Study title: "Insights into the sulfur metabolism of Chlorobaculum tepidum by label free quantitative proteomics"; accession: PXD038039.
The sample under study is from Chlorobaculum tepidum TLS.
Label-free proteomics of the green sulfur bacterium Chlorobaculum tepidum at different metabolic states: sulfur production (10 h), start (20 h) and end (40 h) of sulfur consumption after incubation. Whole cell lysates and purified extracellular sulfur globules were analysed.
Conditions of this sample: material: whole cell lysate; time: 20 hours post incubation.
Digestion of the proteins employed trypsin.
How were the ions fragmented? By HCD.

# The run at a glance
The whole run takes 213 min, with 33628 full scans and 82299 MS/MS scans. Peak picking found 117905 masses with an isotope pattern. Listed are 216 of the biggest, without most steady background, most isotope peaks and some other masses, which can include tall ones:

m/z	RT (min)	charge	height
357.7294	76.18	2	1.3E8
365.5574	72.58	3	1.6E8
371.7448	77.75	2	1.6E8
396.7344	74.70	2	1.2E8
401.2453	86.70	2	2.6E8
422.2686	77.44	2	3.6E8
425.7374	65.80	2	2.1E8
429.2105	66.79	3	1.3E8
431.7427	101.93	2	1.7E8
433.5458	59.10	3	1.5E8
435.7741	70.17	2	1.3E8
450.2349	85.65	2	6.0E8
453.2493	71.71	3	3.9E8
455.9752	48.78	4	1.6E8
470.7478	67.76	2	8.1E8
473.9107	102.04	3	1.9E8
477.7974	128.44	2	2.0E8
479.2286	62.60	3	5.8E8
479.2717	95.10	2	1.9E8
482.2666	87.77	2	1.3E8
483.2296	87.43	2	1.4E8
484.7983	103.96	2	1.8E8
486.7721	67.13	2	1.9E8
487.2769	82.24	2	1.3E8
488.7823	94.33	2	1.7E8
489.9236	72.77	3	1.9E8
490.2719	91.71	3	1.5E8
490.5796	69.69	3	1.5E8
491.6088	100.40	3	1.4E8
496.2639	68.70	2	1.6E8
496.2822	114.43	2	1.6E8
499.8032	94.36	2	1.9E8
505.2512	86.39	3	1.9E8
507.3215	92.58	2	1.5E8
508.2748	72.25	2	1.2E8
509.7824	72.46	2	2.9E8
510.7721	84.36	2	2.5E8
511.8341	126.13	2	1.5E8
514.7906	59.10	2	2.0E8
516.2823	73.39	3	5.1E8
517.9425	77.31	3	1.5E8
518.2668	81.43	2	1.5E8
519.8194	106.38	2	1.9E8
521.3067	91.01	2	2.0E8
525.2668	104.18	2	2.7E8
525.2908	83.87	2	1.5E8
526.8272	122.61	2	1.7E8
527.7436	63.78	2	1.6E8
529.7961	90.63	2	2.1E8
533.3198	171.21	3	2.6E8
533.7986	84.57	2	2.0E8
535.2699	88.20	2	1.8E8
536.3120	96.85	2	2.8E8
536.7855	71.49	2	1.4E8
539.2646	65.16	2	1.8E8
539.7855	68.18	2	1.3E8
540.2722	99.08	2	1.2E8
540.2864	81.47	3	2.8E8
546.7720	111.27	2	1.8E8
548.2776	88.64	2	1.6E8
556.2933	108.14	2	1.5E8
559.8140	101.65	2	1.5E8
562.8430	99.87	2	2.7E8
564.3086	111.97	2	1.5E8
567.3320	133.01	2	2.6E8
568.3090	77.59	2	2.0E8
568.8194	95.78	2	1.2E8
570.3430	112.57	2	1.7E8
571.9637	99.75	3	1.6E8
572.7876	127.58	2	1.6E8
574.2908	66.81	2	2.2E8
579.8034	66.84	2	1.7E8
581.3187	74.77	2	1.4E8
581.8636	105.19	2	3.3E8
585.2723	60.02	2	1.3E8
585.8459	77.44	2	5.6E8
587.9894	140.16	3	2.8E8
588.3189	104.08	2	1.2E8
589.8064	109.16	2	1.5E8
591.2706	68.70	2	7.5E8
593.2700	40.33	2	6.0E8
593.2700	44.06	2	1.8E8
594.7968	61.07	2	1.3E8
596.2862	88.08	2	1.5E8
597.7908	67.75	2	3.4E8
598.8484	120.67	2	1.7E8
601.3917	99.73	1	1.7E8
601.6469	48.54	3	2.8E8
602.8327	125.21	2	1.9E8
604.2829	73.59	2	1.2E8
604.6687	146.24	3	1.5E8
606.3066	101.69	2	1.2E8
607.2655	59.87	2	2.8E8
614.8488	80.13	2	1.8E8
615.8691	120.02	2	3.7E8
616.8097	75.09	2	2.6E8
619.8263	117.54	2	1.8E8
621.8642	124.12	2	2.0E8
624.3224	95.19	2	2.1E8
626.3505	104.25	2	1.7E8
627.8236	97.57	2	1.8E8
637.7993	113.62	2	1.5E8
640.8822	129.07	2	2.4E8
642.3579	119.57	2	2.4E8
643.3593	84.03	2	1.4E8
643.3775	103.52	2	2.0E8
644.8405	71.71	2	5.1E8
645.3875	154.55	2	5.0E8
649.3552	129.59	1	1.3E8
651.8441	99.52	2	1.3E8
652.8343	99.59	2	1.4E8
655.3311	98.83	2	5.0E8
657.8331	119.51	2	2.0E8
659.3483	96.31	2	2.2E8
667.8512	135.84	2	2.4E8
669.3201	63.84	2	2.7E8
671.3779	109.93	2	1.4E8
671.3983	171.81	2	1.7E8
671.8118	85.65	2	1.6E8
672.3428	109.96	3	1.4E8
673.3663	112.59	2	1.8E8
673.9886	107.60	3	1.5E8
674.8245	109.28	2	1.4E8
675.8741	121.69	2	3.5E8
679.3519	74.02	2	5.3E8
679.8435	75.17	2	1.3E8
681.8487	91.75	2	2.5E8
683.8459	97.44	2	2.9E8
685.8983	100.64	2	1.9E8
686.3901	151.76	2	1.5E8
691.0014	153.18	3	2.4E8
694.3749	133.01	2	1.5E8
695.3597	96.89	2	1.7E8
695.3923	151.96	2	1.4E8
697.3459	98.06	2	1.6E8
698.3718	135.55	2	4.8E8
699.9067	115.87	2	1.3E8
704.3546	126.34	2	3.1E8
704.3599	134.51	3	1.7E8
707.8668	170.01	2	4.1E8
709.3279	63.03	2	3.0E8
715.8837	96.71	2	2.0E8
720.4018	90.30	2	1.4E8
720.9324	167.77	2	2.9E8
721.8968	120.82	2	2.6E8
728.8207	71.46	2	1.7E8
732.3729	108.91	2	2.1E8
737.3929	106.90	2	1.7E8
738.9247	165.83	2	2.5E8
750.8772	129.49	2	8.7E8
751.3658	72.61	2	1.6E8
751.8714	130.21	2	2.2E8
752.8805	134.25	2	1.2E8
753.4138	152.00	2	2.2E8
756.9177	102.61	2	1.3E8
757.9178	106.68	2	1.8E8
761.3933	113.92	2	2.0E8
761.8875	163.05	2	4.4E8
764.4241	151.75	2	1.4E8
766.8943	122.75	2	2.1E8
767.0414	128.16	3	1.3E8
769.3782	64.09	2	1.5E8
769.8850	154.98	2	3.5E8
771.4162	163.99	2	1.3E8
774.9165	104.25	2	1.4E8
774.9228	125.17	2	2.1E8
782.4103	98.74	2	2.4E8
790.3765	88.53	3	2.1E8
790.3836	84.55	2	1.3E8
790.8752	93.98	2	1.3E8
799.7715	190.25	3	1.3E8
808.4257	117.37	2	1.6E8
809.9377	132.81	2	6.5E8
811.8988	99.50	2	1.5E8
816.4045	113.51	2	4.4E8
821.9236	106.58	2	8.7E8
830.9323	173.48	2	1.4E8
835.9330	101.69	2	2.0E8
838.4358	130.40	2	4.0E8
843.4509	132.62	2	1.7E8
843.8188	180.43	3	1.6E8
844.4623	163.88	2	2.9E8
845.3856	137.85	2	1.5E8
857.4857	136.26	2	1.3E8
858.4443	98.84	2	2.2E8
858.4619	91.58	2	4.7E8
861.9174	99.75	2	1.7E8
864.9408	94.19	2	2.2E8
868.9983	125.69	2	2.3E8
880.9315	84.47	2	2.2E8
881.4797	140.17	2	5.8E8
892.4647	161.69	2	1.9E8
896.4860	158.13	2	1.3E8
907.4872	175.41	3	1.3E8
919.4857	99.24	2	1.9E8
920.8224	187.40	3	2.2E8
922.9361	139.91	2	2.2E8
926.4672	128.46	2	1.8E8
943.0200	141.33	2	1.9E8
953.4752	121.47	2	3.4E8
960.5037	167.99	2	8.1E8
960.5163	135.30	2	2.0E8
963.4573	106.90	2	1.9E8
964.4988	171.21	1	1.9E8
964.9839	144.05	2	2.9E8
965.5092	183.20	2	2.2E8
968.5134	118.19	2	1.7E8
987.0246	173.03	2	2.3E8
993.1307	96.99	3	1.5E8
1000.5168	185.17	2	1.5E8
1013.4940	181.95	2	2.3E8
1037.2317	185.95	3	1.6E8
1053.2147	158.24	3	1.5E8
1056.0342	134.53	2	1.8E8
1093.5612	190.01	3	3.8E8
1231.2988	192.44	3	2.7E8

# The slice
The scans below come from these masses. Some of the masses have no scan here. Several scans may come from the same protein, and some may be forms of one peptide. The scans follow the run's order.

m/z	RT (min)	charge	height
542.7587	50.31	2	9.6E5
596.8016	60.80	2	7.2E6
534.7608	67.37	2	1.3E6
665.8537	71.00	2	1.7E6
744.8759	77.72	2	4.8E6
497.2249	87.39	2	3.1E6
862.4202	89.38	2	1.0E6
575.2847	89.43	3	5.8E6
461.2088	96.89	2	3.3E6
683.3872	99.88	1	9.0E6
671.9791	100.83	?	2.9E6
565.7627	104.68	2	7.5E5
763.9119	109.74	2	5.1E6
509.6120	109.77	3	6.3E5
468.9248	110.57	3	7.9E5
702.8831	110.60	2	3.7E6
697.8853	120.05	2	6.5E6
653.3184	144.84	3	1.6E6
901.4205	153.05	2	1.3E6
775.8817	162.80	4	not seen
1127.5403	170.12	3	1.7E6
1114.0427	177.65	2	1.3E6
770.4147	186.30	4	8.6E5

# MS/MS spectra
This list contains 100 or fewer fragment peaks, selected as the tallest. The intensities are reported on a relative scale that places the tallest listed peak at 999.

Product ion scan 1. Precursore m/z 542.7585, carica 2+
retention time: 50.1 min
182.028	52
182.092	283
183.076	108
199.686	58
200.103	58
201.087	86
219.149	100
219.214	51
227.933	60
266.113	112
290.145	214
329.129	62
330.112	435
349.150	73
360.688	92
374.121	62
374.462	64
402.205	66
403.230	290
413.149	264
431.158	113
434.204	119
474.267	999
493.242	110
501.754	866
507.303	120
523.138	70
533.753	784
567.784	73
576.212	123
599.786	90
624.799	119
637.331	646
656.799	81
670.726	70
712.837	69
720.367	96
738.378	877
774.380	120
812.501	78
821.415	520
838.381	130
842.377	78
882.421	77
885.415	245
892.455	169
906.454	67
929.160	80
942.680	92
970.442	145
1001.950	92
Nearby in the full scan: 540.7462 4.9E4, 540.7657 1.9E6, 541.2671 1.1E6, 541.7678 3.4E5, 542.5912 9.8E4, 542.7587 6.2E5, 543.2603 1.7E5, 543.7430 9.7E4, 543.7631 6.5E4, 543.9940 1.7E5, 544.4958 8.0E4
Matched peaks: {"y2": 290.145, "y3": 403.230, "y4": 474.267, "y5": 637.331, "y6": 738.378, "y7": 885.415, "b2": 200.103, "y6-H2O": 720.367, "y6-H2O++": 360.688, "y7-CH4SO": 821.415, "y7-H2O++": 434.204, "y8-CH4SO": 892.455, "b2-H2O": 182.092, "b2-NH3": 183.076, "b3-H2O": 329.129, "b3-NH3": 330.112, "b4-NH3": 431.158, "p-H2O++": 533.753}
Shortlist:
* QAM(ox)TYAIDR (99%)
Source protein: Peptide ABC transporter, periplasmic peptide-binding protein, putative (CT1420, Q8KCJ8)

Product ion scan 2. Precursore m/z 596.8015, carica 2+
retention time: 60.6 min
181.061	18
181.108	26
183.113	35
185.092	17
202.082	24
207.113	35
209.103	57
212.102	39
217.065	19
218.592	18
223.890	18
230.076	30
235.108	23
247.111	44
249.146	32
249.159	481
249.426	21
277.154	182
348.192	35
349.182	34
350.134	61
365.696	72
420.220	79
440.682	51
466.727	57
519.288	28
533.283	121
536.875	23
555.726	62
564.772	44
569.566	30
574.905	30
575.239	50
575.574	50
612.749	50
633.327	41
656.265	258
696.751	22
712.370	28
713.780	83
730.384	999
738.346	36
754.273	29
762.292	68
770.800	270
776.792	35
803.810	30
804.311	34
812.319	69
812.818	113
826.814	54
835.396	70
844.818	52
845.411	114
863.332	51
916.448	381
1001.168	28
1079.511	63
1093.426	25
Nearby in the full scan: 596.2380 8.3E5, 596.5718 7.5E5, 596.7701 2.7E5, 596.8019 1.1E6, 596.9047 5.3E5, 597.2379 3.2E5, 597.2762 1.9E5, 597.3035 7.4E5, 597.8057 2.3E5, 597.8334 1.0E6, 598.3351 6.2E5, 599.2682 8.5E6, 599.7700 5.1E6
Matched peaks: {"y3": 349.182, "y4": 420.220, "y5": 519.288, "y6": 633.327, "y7": 730.384, "y7++": 365.696, "y8": 845.411, "y9": 916.448, "y10": 1079.511, "b2": 277.154, "b3": 348.192, "y7-H2O": 712.370, "a2": 249.159, "internal YA-CO": 207.113, "internal PN": 212.102, "internal YA": 235.108, "internal YAD": 350.134}
Shortlist:
* LYADPNVASSR (99%)
Source protein: Peptide ABC transporter, periplasmic peptide-binding protein, putative (CT1420, Q8KCJ8)

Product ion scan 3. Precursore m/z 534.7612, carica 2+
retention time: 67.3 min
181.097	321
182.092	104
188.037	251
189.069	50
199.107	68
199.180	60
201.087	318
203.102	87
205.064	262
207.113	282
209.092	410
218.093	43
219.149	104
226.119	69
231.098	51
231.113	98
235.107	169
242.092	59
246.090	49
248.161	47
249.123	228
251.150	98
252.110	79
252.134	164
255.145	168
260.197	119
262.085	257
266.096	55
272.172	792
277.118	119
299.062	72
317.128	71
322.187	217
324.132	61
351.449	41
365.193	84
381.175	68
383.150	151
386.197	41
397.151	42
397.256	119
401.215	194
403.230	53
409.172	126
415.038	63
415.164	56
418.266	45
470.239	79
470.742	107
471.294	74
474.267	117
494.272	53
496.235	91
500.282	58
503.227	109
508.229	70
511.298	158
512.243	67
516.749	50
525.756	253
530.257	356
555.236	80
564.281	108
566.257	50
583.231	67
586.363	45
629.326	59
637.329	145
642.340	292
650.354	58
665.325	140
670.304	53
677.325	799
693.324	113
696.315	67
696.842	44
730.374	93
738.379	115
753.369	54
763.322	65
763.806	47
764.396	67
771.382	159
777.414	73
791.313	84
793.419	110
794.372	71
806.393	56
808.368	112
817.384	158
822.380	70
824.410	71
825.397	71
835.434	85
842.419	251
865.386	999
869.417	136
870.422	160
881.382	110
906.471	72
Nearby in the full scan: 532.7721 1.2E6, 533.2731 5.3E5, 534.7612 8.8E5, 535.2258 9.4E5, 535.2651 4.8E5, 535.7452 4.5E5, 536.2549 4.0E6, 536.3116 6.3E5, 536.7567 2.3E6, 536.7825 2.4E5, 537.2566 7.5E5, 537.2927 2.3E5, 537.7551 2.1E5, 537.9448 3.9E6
Relative to scan 1, the neutral mass is about 15.99 Da lighter. The peaks in common include scan 1's y3, y4, y5 and y6. Shifted by that mass: scan 1's y7 to 869.417.
Matched peaks: {"y3": 403.230, "y4": 474.267, "y5": 637.329, "y6": 738.379, "y7": 869.417, "b2-H2O": 182.092, "b4-NH3": 415.164, "p-H2O++": 525.756}
Shortlist:
* QAMTYAIDR (90%)
Source protein: Peptide ABC transporter, periplasmic peptide-binding protein, putative (CT1420, Q8KCJ8)

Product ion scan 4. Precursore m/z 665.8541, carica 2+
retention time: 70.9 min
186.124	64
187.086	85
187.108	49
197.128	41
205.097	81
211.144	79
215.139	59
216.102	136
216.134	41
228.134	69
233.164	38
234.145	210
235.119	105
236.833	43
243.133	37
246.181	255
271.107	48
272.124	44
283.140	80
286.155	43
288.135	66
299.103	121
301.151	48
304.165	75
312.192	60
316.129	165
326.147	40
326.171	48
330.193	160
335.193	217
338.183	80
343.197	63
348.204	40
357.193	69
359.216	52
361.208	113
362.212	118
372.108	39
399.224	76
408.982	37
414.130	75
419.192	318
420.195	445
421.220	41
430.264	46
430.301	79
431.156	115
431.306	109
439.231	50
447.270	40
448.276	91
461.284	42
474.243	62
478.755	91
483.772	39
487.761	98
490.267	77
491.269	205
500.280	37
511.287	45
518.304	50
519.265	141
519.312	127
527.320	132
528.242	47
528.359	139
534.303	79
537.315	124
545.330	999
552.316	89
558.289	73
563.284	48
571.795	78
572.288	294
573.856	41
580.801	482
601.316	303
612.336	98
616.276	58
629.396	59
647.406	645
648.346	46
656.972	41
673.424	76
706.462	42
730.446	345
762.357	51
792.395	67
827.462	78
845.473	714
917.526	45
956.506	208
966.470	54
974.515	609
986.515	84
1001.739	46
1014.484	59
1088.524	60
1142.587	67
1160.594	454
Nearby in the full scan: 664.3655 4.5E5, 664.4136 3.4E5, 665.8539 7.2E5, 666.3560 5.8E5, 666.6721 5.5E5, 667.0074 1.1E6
Matched peaks: {"y2": 234.145, "y3": 335.193, "y4": 448.276, "y5": 545.330, "y6": 673.424, "y7": 730.446, "y8": 845.473, "y9": 974.515, "y9++": 487.761, "y10": 1160.594, "y10++": 580.801, "b3": 357.193, "y2-H2O": 216.134, "y4-H2O": 430.264, "y5-H2O": 527.320, "y8-H2O": 827.462, "y9-H2O": 956.506, "y9-H2O++": 478.755, "y10-H2O": 1142.587, "y10-H2O++": 571.795, "y10-NH3++": 572.288, "internal GK": 186.124, "internal LT-H2O": 197.128, "internal PL": 211.144, "internal LT": 215.139, "internal VW": 286.155, "internal WE-CO": 288.135, "internal DGK": 301.151, "internal PLT": 312.192, "internal WE": 316.129, "internal PLTS": 399.224, "internal WED": 431.156}
Shortlist:
* AVWEDGKPLTSK (99%)
Source protein: Peptide ABC transporter, periplasmic peptide-binding protein, putative (CT1420, Q8KCJ8)

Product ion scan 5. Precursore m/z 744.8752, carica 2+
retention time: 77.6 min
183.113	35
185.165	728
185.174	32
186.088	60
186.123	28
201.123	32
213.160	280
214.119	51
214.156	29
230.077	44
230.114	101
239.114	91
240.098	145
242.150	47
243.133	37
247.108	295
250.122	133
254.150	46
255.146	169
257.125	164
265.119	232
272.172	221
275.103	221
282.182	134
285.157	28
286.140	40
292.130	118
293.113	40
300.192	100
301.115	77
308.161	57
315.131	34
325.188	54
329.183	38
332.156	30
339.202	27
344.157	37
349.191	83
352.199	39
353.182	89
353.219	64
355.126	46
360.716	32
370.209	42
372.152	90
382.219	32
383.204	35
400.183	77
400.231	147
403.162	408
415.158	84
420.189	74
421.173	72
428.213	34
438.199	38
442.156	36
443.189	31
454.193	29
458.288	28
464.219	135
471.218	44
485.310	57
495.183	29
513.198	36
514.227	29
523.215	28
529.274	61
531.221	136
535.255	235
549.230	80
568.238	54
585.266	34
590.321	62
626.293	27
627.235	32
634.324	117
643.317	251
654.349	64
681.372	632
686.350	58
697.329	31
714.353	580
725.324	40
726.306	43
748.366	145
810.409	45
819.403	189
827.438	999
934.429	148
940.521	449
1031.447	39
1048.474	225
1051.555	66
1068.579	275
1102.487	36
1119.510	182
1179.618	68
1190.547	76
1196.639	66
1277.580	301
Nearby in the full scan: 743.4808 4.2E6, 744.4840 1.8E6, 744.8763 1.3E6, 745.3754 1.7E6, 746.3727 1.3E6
Matched peaks: {"y2": 272.172, "y3": 400.231, "y4": 529.274, "y5": 643.317, "y6": 714.353, "y7": 827.438, "y8": 940.521, "y9": 1068.579, "y10": 1196.639, "b2": 293.113, "b3": 421.173, "b4": 549.230, "y2-NH3": 255.146, "y3-H2O": 382.219, "y3-NH3": 383.204, "y5-NH3": 626.293, "y6-NH3": 697.329, "y7-NH3": 810.409, "y9-NH3": 1051.555, "y10-NH3": 1179.618, "b2-H2O": 275.103, "b3-H2O": 403.162, "b4-H2O": 531.221, "a2": 265.119, "internal ANE": 315.131, "internal QQI": 370.209, "internal NEQ": 372.152, "internal YQQ": 420.189, "internal LANE": 428.213, "internal ANEQ": 443.189}
Shortlist:
* EYQQILANEQPR (99%)
Source protein: Peptide ABC transporter, periplasmic peptide-binding protein, putative (CT1420, Q8KCJ8)

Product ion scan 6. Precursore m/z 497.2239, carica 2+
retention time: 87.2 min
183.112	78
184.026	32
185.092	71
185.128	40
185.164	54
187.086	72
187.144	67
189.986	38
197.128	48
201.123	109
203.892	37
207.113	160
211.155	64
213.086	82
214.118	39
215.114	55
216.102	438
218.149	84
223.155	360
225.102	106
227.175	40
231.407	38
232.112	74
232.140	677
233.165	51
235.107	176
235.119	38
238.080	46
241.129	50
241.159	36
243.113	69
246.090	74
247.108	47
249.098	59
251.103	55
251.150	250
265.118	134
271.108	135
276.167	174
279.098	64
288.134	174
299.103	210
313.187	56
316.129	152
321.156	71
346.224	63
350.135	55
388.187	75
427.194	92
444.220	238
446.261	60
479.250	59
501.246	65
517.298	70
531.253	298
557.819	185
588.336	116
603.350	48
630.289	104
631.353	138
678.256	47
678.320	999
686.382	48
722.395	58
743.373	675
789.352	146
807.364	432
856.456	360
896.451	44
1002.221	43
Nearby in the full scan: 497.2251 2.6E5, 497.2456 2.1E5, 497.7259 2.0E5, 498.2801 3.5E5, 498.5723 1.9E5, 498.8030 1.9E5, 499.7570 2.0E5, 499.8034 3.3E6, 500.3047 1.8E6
Matched peaks: {"y2": 232.140, "y4": 444.220, "y5": 531.253, "y6": 678.320, "y7": 807.364, "b2": 316.129, "y2-NH3": 215.114, "y4-NH3": 427.194, "y7-H2O": 789.352, "a2": 288.134}
Shortlist:
* WEFSPDGR (99%)
Source protein: Peptide ABC transporter, periplasmic peptide-binding protein, putative (CT1420, Q8KCJ8)
Probably mixed in: HLLEYYR, charge 2, m/z 497.26; its peaks: b2 251.150, y3 501.246, y4 630.289, y5 743.373, y6 856.456

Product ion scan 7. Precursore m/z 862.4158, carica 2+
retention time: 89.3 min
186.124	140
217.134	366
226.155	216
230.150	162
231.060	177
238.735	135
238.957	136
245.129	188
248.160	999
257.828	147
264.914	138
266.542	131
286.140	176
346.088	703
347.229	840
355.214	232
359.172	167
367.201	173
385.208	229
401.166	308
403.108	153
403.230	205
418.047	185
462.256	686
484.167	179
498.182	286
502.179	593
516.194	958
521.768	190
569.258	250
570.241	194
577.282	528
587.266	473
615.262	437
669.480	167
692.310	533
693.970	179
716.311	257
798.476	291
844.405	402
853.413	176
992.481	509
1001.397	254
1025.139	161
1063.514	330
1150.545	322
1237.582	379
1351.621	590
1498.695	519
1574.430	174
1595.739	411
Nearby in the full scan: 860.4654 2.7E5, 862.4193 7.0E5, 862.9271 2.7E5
Matched peaks: {"y3": 403.230, "y8": 992.481, "y9": 1063.514, "y10": 1150.545, "y11": 1237.582, "y12": 1351.621, "y13": 1498.695, "y14": 1595.739, "b2": 226.155, "b3-H2O": 355.214, "p-H2O++": 853.413, "internal PFN": 359.172}
Shortlist:
* KPFNSSAFQNAELDR (90%)
Source protein: Peptide ABC transporter, periplasmic peptide-binding protein, putative (CT1420, Q8KCJ8)

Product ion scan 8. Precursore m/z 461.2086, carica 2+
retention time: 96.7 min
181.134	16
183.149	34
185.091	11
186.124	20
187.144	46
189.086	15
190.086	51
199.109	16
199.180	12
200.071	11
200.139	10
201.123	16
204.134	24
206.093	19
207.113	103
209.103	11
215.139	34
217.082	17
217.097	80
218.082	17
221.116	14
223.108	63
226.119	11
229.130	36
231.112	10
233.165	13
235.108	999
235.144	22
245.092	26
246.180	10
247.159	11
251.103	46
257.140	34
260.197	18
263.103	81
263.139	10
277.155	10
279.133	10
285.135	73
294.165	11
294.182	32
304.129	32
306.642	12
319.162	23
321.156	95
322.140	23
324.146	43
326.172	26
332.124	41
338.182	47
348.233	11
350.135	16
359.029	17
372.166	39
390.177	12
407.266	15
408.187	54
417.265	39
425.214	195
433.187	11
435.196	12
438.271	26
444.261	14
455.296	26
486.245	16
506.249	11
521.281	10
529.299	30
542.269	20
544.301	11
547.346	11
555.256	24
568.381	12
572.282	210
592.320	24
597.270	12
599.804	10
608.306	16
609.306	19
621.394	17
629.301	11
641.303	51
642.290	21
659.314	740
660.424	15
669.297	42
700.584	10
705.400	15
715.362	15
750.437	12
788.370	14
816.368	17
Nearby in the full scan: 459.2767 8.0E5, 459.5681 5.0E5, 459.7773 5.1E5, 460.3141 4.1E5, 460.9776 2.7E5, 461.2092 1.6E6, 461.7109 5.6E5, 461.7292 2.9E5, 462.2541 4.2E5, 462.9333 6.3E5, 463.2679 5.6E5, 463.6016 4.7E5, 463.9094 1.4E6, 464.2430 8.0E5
Matched peaks: {"y2": 338.182, "y3": 425.214, "y4": 572.282, "y5": 659.314, "b2": 263.103, "b3": 350.135, "y2-NH3": 321.156, "y3-NH3": 408.187, "y4-NH3": 555.256, "y5-H2O": 641.303, "y5-NH3": 642.290, "y6-H2O": 788.370, "b2-H2O": 245.092, "b3-H2O": 332.124, "a2": 235.108, "a3": 322.140, "internal SY-CO": 223.108, "internal SY": 251.103}
Shortlist:
* DFSFSYR (99%)
Source protein: Peptide ABC transporter, periplasmic peptide-binding protein, putative (CT1420, Q8KCJ8)

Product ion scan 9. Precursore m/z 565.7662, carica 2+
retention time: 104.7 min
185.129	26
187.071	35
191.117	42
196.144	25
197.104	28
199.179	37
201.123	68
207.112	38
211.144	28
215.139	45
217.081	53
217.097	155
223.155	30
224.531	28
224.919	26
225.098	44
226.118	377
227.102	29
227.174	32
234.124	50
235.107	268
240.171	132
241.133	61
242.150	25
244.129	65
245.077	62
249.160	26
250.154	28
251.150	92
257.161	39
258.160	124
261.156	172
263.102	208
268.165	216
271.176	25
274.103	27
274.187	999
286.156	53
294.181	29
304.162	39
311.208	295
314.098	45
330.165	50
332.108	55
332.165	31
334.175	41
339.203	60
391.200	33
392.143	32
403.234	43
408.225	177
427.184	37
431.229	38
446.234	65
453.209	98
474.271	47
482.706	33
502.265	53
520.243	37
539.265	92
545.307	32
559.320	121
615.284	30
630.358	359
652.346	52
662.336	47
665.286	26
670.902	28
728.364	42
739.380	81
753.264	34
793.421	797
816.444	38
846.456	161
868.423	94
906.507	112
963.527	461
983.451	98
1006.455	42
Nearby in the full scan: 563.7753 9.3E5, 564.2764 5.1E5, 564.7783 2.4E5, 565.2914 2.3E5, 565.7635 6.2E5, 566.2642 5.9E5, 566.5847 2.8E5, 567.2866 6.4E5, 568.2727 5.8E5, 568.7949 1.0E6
Matched peaks: {"y2": 261.156, "y3": 408.225, "y4": 539.265, "y5": 652.346, "y6": 739.380, "y7": 868.423, "y8": 983.451, "b2": 263.102, "b3": 392.143, "y2-NH3": 244.129, "y3-NH3": 391.200, "a2": 235.107}
Shortlist:
* FDESLMFNK (90%)
Source protein: Peptide ABC transporter, periplasmic peptide-binding protein, putative (CT1420, Q8KCJ8)

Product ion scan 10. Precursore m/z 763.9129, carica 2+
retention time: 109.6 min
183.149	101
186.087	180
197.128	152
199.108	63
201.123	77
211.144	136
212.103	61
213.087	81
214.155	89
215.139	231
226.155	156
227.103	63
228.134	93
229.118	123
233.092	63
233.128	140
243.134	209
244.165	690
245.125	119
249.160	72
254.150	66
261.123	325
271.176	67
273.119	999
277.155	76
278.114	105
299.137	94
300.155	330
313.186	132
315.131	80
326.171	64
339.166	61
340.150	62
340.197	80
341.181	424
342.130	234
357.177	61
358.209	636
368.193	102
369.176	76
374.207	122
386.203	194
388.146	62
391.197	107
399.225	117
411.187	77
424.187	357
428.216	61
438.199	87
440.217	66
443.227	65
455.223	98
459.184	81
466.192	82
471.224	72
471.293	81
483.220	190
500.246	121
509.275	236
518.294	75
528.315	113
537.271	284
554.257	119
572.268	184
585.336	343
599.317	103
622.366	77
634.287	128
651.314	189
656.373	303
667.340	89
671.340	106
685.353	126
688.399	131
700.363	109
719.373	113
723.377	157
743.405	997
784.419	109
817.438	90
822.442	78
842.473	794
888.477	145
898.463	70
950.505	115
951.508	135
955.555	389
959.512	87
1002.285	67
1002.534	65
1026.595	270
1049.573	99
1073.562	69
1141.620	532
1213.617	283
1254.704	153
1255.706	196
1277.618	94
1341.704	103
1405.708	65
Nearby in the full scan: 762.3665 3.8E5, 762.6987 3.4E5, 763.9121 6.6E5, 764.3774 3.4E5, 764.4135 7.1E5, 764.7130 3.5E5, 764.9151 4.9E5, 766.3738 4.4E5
Matched peaks: {"y2": 244.165, "y3": 358.209, "y4": 471.293, "y5": 528.315, "y6": 585.336, "y7": 656.373, "y8": 743.405, "y9": 842.473, "y10": 955.555, "y11": 1026.595, "y12": 1141.620, "y13": 1254.704, "b3": 273.119, "b4": 386.203, "b6": 572.268, "b7": 685.353, "b8": 784.419, "y2-H2O": 226.155, "y3-H2O": 340.197, "y3-NH3": 341.181, "b4-H2O": 368.193, "b4-NH3": 369.176, "b5-H2O": 483.220, "b6-H2O": 554.257, "b7-H2O": 667.340, "a3": 245.125, "internal GQ": 186.087, "internal ID-CO": 201.123, "internal NP": 212.103, "internal IN": 228.134, "internal ID": 229.118, "internal IDA": 300.155, "internal QID": 357.177, "internal DALV": 399.225, "internal QIDA": 428.216, "y13 isotope": 1255.706}
Shortlist:
* SGQIDALVSAGGINPK (99%)
Source protein: Peptide ABC transporter, periplasmic peptide-binding protein, putative (CT1420, Q8KCJ8)
Probably mixed in: YNEAVQVFNSSIR, charge 2, m/z 763.88; its peaks: b2 278.114, y6 723.377, y7 822.442, y8 950.505, y9 1049.573

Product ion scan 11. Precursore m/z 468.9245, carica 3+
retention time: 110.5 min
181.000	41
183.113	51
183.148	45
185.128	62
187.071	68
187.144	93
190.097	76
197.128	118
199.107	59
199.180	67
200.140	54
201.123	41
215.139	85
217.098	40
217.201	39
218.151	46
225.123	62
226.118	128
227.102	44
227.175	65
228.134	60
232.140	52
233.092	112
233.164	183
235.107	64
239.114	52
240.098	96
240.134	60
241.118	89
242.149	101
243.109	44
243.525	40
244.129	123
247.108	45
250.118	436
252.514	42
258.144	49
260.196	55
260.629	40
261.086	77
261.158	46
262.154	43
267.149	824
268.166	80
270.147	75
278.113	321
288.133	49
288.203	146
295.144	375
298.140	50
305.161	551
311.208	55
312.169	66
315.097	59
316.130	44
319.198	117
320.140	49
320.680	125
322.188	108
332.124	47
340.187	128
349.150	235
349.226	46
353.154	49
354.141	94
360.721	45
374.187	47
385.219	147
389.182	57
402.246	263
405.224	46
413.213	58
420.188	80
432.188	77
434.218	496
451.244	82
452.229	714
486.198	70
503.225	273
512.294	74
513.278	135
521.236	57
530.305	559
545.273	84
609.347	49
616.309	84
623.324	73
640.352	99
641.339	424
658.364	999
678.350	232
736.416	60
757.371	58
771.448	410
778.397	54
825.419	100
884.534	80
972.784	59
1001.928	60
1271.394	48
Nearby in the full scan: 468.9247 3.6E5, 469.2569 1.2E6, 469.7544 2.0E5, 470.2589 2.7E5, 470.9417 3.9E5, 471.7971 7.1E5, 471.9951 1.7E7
Matched peaks: {"y2": 288.203, "y3": 402.246, "y4": 530.305, "y5": 658.364, "y6": 771.448, "y7": 884.534, "b2": 278.113, "b3": 349.150, "b4": 420.188, "b5": 521.236, "y3-NH3": 385.219, "y4-H2O": 512.294, "y4-NH3": 513.278, "y5-NH3": 641.339, "b2-NH3": 261.086, "b3-NH3": 332.124, "b5-H2O": 503.225, "b6-H2O": 616.309, "a2": 250.118, "internal AAT-H2O": 226.118, "internal AAT": 244.129}
Shortlist:
* NYAATIIQQNLR (99%)
Source protein: Peptide ABC transporter, periplasmic peptide-binding protein, putative (CT1420, Q8KCJ8)

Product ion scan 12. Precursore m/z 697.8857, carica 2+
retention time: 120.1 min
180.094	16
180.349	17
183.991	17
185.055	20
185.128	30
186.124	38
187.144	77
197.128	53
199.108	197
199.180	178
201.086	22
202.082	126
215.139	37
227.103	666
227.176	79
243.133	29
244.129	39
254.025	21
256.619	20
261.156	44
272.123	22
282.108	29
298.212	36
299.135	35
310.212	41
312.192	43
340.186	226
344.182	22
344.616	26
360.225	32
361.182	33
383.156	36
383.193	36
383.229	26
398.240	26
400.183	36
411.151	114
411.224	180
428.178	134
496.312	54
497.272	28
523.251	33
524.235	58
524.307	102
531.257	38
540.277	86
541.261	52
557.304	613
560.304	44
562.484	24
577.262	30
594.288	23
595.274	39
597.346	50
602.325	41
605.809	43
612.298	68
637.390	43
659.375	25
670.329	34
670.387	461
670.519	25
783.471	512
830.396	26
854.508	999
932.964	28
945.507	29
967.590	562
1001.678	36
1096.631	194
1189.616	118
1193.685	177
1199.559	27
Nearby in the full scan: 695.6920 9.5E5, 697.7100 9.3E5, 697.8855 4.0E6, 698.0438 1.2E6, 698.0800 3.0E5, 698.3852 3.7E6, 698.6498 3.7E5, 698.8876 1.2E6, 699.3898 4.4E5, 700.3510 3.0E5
Matched peaks: {"y3": 361.182, "y5": 557.304, "y6": 670.387, "y7": 783.471, "y8": 854.508, "y9": 967.590, "y10": 1096.631, "y11": 1193.685, "y11++": 597.346, "b2": 202.082, "b3": 299.135, "b4": 428.178, "b5": 541.261, "b6": 612.298, "y5-NH3": 540.277, "b2-NH3": 185.055, "b3-NH3": 282.108, "b4-NH3": 411.151, "b5-H2O": 523.251, "b5-NH3": 524.235, "b6-H2O": 594.288, "b6-NH3": 595.274, "a4": 400.183, "internal IA": 185.128, "internal PV": 197.128, "internal PE-CO": 199.108, "internal EI-CO": 215.139, "internal PE": 227.103, "internal EI": 243.133, "internal IAI": 298.212, "internal IPV": 310.212, "internal PEI": 340.186, "internal PVAD": 383.193, "internal PEIA": 411.224, "internal PEIAI": 524.307, "internal PEIAII": 637.390}
Shortlist:
* SNPEIAIIPVADR (99%)
Source protein: Peptide ABC transporter, periplasmic peptide-binding protein, putative (CT1420, Q8KCJ8)
Probably mixed in: IITLEM(ox)GKPFSQAVAEVNK, charge 3, m/z 697.71; its peaks: b2 227.176, y2 261.156, y3 360.225, y5 560.304, y6 659.375, y11 1189.616

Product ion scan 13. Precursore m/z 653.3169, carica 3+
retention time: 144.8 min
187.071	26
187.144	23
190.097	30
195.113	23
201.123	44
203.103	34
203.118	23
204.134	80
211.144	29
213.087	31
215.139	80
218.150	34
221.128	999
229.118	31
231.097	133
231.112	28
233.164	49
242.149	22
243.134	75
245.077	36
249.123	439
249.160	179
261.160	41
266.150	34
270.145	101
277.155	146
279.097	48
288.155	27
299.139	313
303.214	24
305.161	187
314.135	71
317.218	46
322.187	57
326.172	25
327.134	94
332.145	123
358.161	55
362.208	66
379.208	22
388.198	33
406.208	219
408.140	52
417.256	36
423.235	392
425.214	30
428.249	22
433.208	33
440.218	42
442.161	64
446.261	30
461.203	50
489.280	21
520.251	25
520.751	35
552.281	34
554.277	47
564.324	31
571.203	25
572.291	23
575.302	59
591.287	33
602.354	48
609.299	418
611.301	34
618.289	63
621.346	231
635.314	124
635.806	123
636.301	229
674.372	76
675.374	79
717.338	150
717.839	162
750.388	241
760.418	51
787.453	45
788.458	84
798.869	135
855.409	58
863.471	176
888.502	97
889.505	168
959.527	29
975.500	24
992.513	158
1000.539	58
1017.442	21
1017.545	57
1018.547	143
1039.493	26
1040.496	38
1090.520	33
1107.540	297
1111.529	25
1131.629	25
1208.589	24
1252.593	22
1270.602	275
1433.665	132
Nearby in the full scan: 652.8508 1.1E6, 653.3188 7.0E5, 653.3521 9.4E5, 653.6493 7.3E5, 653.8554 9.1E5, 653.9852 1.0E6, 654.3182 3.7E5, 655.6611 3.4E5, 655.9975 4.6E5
Matched peaks: {"y2": 303.214, "y3": 417.256, "y4": 564.324, "y5": 621.346, "y6": 750.388, "y7": 863.471, "y8": 992.513, "y9": 1107.540, "y9++": 554.277, "y10": 1270.602, "y10++": 635.806, "y11": 1433.665, "y11++": 717.338, "y12++": 798.869, "y13++": 855.409, "b2": 249.123, "b3": 362.208, "y7-H2O++": 423.235, "y9-NH3": 1090.520, "y10-H2O": 1252.593, "b2-H2O": 231.112, "a2": 221.128, "internal EG": 187.071, "internal EL-CO": 215.139, "internal FL-CO": 233.164, "internal EL": 243.134, "internal DE": 245.077, "internal LY-CO": 249.160, "internal FL": 261.160, "internal LY": 277.155, "internal YD": 279.097, "internal YY-CO": 299.139, "internal YY": 327.134, "internal DEL": 358.161, "internal YDE": 408.140, "internal LYY": 440.218, "internal YYD": 442.161, "internal YYDE": 571.203, "y11++ isotope": 717.839}
Shortlist:
* TFLYYYDELEGFNKR (99%)
Source protein: Peptide ABC transporter, periplasmic peptide-binding protein, putative (CT1420, Q8KCJ8)
Probably mixed in: SSIETLVEEIGK, charge 2, m/z 652.85; its peaks: y2 204.134, b3 288.155, y3 317.218, y4 446.261, y5 575.302, y6 674.372, y7 787.453, y8 888.502, y9 1017.545

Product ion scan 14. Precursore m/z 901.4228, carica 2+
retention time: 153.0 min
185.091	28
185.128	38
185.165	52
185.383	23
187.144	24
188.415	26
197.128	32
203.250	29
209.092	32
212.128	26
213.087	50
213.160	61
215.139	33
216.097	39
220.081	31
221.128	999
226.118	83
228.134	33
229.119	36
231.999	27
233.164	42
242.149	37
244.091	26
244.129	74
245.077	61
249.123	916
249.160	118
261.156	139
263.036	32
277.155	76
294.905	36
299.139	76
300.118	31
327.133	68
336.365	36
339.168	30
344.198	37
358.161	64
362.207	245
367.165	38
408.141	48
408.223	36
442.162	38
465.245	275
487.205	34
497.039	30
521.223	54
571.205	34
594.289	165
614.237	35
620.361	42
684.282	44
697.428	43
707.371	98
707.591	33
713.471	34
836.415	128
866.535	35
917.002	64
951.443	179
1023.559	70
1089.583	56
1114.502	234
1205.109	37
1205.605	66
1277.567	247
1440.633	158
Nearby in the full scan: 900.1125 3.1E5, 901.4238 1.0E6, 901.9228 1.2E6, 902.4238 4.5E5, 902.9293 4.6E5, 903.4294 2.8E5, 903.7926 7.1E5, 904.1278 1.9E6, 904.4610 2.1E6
Relative to scan 13, this peptide measures about 156.10 Da lighter. Shared peaks include scan 13's b2 and b3. Shifted by that mass: scan 13's y3 to 261.156 (y2 here), y4 to 408.223 (y3 here), y5 to 465.245 (y4 here), y6 to 594.289 (y5 here), y7 to 707.371 (y6 here).
Matched peaks: {"y2": 261.156, "y3": 408.223, "y4": 465.245, "y5": 594.289, "y6": 707.371, "y7": 836.415, "y8": 951.443, "y9": 1114.502, "y10": 1277.567, "y11": 1440.633, "b2": 249.123, "b3": 362.207, "y2-NH3": 244.129, "b3-H2O": 344.198, "a2": 221.128, "internal DE": 245.077, "internal LY-CO": 249.160, "internal LY": 277.155, "internal YY-CO": 299.139, "internal YY": 327.133, "internal DEL": 358.161, "internal YDE": 408.141, "internal YYD": 442.162, "internal DELE": 487.205, "internal YDEL": 521.223, "internal YYDE": 571.205}
Shortlist:
* TFLYYYDELEGFNK (99%)
Source protein: Peptide ABC transporter, periplasmic peptide-binding protein, putative (CT1420, Q8KCJ8)

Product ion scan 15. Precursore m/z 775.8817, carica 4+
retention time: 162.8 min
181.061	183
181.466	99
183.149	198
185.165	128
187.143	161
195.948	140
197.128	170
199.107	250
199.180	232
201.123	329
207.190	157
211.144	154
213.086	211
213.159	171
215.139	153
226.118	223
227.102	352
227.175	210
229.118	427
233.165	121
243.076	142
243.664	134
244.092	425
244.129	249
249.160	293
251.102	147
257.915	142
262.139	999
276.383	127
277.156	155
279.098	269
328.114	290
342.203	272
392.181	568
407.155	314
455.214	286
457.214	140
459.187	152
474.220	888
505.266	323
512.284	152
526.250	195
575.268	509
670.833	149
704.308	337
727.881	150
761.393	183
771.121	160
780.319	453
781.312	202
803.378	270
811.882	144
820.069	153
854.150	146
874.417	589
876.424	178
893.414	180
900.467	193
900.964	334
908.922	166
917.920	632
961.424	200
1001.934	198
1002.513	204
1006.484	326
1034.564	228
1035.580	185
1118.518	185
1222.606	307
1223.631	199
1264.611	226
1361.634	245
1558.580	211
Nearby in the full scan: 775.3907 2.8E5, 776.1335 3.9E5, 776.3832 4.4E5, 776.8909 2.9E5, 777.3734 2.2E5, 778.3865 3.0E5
Matched peaks: {"y2": 262.139, "y4": 474.220, "y5": 575.268, "y6": 704.308, "y7": 803.378, "y8": 874.417, "y9": 1002.513, "y11": 1264.611, "y15++": 811.882, "y17++": 917.920, "b2": 244.092, "b3": 407.155, "y2-H2O": 244.129, "y12-H2O": 1361.634, "y17-H2O++": 908.922, "b6-H2O": 780.319, "b6-NH3": 781.312, "b8-H2O": 1006.484, "internal TP": 199.107, "internal LL-CO": 199.180, "internal DL-CO": 201.123, "internal PD": 213.086, "internal LL": 227.175, "internal DL": 229.118, "internal YL-CO": 249.160, "internal DY-CO": 251.102, "internal YL": 277.156, "internal DY": 279.098, "internal PDD": 328.114, "internal DLL": 342.203, "internal DYL": 392.181, "internal LYDL": 505.266}
Shortlist:
* QDYLYDLLLKPDGSVDFDKAVETPDDK via the M+1 peak (90%)
Source protein: Peptide ABC transporter, periplasmic peptide-binding protein, putative (CT1420, Q8KCJ8)

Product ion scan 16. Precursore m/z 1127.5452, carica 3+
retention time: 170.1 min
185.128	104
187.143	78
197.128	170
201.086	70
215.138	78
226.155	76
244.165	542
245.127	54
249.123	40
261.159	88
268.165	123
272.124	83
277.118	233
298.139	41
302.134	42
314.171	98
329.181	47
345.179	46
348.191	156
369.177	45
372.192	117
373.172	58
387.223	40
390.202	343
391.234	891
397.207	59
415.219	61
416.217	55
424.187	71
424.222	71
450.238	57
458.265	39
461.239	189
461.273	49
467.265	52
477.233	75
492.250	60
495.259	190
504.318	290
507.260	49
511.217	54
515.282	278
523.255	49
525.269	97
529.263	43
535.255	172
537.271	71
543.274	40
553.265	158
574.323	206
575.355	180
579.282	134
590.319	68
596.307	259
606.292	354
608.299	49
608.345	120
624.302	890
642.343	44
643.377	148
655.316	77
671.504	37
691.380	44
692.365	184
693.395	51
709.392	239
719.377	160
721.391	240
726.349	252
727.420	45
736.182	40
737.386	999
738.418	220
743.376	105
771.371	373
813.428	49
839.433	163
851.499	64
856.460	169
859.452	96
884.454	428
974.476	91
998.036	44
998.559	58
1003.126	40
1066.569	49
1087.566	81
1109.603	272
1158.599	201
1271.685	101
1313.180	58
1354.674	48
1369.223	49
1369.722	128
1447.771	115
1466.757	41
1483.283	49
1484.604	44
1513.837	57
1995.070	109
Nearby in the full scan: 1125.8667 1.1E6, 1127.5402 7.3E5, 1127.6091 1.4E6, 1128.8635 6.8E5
Matched peaks: {"y3": 348.191, "y4": 461.273, "y13++": 743.376, "b4": 329.181, "b5": 416.217, "b6": 579.282, "y7-NH3++": 415.219}
Shortlist:
* SGAISYQPNAAERWEFSPDGRN(deam)VTFHLNSK via the M+1 peak (30%)
* SGAISYQPNAAERWEFSPDGRNVTFHLNSK via the M+2 peak (20%)
* SGAISYQPN(deam)AAERWEFSPDGRNVTFHLNSK via the M+1 peak (10%)
Deamidation and a 13C precursor both add about 1 Da.
Source protein: Peptide ABC transporter, periplasmic peptide-binding protein, putative (CT1420, Q8KCJ8), if the peptide is right

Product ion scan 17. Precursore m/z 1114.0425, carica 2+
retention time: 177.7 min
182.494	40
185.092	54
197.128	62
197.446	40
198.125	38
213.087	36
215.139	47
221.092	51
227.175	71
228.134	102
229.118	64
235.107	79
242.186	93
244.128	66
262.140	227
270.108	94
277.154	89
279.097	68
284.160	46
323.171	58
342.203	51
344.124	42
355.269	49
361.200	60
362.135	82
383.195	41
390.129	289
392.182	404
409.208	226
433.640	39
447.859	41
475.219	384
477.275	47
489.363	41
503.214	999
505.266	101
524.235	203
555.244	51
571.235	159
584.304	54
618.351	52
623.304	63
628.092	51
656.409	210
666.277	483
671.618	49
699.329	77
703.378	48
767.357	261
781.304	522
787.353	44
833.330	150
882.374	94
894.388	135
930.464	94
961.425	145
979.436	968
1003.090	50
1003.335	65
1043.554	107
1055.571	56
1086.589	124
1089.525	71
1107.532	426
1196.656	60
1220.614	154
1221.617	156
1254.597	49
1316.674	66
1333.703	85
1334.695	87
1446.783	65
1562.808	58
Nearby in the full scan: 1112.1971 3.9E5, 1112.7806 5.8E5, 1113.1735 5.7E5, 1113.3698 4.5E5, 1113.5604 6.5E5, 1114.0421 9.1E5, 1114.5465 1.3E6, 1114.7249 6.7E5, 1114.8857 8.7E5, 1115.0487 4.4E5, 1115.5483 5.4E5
Matched peaks: {"y2": 262.140, "y3": 409.208, "y4": 524.235, "y5": 623.304, "y7": 767.357, "y9": 979.436, "y10": 1107.532, "y11": 1220.614, "y12": 1333.703, "y13": 1446.783, "b3": 390.129, "b4": 503.214, "b5": 666.277, "b6": 781.304, "b7": 894.388, "y2-H2O": 244.128, "y3-NH3": 392.182, "y9-H2O": 961.425, "y10-H2O": 1089.525, "y12-NH3": 1316.674, "a3": 362.135, "a4": 475.219, "internal PD-CO": 185.092, "internal PD": 213.087, "internal LL": 227.175, "internal DL": 229.118, "internal LK": 242.186, "internal PDG": 270.108, "internal YL": 277.154, "internal DY": 279.097, "internal DLL": 342.203, "internal LLK": 355.269, "internal LYDL": 505.266, "internal DYLY": 555.244, "internal PDGSVD": 571.235, "y11 isotope": 1221.617}
Shortlist:
* (pyro)-QDYLYDLLLKPDGSVDFDK (99%)
Source protein: Peptide ABC transporter, periplasmic peptide-binding protein, putative (CT1420, Q8KCJ8)

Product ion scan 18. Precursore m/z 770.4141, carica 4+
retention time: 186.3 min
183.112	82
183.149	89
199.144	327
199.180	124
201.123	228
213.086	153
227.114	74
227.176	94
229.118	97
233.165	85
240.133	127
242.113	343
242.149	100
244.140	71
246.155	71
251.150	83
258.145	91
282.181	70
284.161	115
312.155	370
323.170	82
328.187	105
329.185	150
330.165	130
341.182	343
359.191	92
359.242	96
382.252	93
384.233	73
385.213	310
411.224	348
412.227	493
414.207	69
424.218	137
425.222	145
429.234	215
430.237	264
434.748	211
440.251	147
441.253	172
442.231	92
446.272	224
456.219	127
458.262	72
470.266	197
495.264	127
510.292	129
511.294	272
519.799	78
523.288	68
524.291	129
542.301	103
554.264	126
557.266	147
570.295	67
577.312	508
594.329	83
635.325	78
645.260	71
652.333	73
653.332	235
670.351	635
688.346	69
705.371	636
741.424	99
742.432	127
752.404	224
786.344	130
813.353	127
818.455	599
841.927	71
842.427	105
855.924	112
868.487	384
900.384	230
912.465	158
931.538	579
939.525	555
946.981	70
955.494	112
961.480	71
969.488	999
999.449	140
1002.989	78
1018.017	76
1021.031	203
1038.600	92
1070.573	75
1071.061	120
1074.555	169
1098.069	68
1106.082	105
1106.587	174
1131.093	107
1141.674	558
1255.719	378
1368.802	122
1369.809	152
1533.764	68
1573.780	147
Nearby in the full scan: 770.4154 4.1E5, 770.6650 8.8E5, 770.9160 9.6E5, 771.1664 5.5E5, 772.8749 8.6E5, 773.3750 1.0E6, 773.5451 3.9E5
Matched peaks: {"y2": 246.155, "y3": 359.242, "y4": 446.272, "y5": 577.312, "y6": 705.371, "y7": 818.455, "y8": 931.538, "y10": 1141.674, "y11": 1255.719, "y12": 1368.802, "y18++": 1021.031, "y19++": 1070.573, "y20++": 1106.082, "b2": 244.140, "b4": 456.219, "b5": 557.266, "b6": 670.351, "b7++": 385.213, "b8": 868.487, "b8++": 434.748, "b9": 939.525, "b9++": 470.266, "b10": 1038.600, "b10++": 519.799, "b15": 1573.780, "b16++": 855.924, "b17++": 912.465, "b18++": 969.488, "b19++": 1018.017, "b20++": 1074.555, "b21++": 1131.093, "y6-NH3": 688.346, "b2-NH3": 227.114, "internal SL-H2O": 183.112, "internal VV": 199.144, "internal LL-CO": 199.180, "internal SL": 201.123, "internal PD": 213.086, "internal LL": 227.176, "internal AVS-H2O": 240.133, "internal IQ": 242.149, "internal HL": 251.150, "internal AVS": 258.145, "internal DTI-H2O": 312.155, "internal DTI": 330.165, "internal DTIV": 429.234, "y20++ isotope": 1106.587, "y12 isotope": 1369.809}
Shortlist:
* SRPDTIVVAVSADFDHLNPLLIQMSLAR (99%)
Source protein: Peptide ABC transporter, periplasmic peptide-binding protein, putative (CT1420, Q8KCJ8)

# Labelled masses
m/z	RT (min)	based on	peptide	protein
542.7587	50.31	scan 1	QAM(ox)TYAIDR	Peptide ABC transporter, periplasmic peptide-binding protein, putative (Q8KCJ8)
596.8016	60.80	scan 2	LYADPNVASSR	Peptide ABC transporter, periplasmic peptide-binding protein, putative (Q8KCJ8)
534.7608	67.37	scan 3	QAMTYAIDR	Peptide ABC transporter, periplasmic peptide-binding protein, putative (Q8KCJ8)
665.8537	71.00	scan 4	AVWEDGKPLTSK	Peptide ABC transporter, periplasmic peptide-binding protein, putative (Q8KCJ8)
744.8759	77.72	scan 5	EYQQILANEQPR	Peptide ABC transporter, periplasmic peptide-binding protein, putative (Q8KCJ8)
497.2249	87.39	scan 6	WEFSPDGR	Peptide ABC transporter, periplasmic peptide-binding protein, putative (Q8KCJ8)
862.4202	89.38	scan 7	KPFNSSAFQNAELDR	Peptide ABC transporter, periplasmic peptide-binding protein, putative (Q8KCJ8)
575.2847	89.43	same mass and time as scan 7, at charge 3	KPFNSSAFQNAELDR	Peptide ABC transporter, periplasmic peptide-binding protein, putative (Q8KCJ8)
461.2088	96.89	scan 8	DFSFSYR	Peptide ABC transporter, periplasmic peptide-binding protein, putative (Q8KCJ8)
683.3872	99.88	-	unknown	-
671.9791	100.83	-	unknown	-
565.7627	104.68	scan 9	FDESLMFNK	Peptide ABC transporter, periplasmic peptide-binding protein, putative (Q8KCJ8)
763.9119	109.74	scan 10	SGQIDALVSAGGINPK	Peptide ABC transporter, periplasmic peptide-binding protein, putative (Q8KCJ8)
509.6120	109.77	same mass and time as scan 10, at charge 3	SGQIDALVSAGGINPK	Peptide ABC transporter, periplasmic peptide-binding protein, putative (Q8KCJ8)
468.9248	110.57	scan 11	NYAATIIQQNLR	Peptide ABC transporter, periplasmic peptide-binding protein, putative (Q8KCJ8)
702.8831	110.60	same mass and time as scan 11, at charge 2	NYAATIIQQNLR	Peptide ABC transporter, periplasmic peptide-binding protein, putative (Q8KCJ8)
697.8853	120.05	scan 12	SNPEIAIIPVADR	Peptide ABC transporter, periplasmic peptide-binding protein, putative (Q8KCJ8)
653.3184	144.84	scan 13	TFLYYYDELEGFNKR	Peptide ABC transporter, periplasmic peptide-binding protein, putative (Q8KCJ8)
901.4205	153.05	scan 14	TFLYYYDELEGFNK	Peptide ABC transporter, periplasmic peptide-binding protein, putative (Q8KCJ8)
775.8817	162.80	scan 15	QDYLYDLLLKPDGSVDFDKAVETPDDK via the M+1 peak	Peptide ABC transporter, periplasmic peptide-binding protein, putative (Q8KCJ8)
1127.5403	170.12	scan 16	SGAISYQPNAAERWEFSPDGRN(deam)VTFHLNSK via the M+1 peak (only a guess)	Peptide ABC transporter, periplasmic peptide-binding protein, putative (Q8KCJ8), if the peptide is right
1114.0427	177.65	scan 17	(pyro)-QDYLYDLLLKPDGSVDFDK	Peptide ABC transporter, periplasmic peptide-binding protein, putative (Q8KCJ8)
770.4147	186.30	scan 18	SRPDTIVVAVSADFDHLNPLLIQMSLAR	Peptide ABC transporter, periplasmic peptide-binding protein, putative (Q8KCJ8)

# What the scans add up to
- Scans 1, 2, 3, 4, 5, 6, 7, 8, 9, 10, 11, 12, 13, 14, 15, 17 and 18: 16 peptides of Peptide ABC transporter, periplasmic peptide-binding protein, putative (CT1420, Q8KCJ8). These scans cover residues 42-69, 101-108, 118-174, 274-289, 297-309, 343-351, 431-442, 452-460, 493-507 and 527-553 of its 577 residues. Scan 16 may belong here too.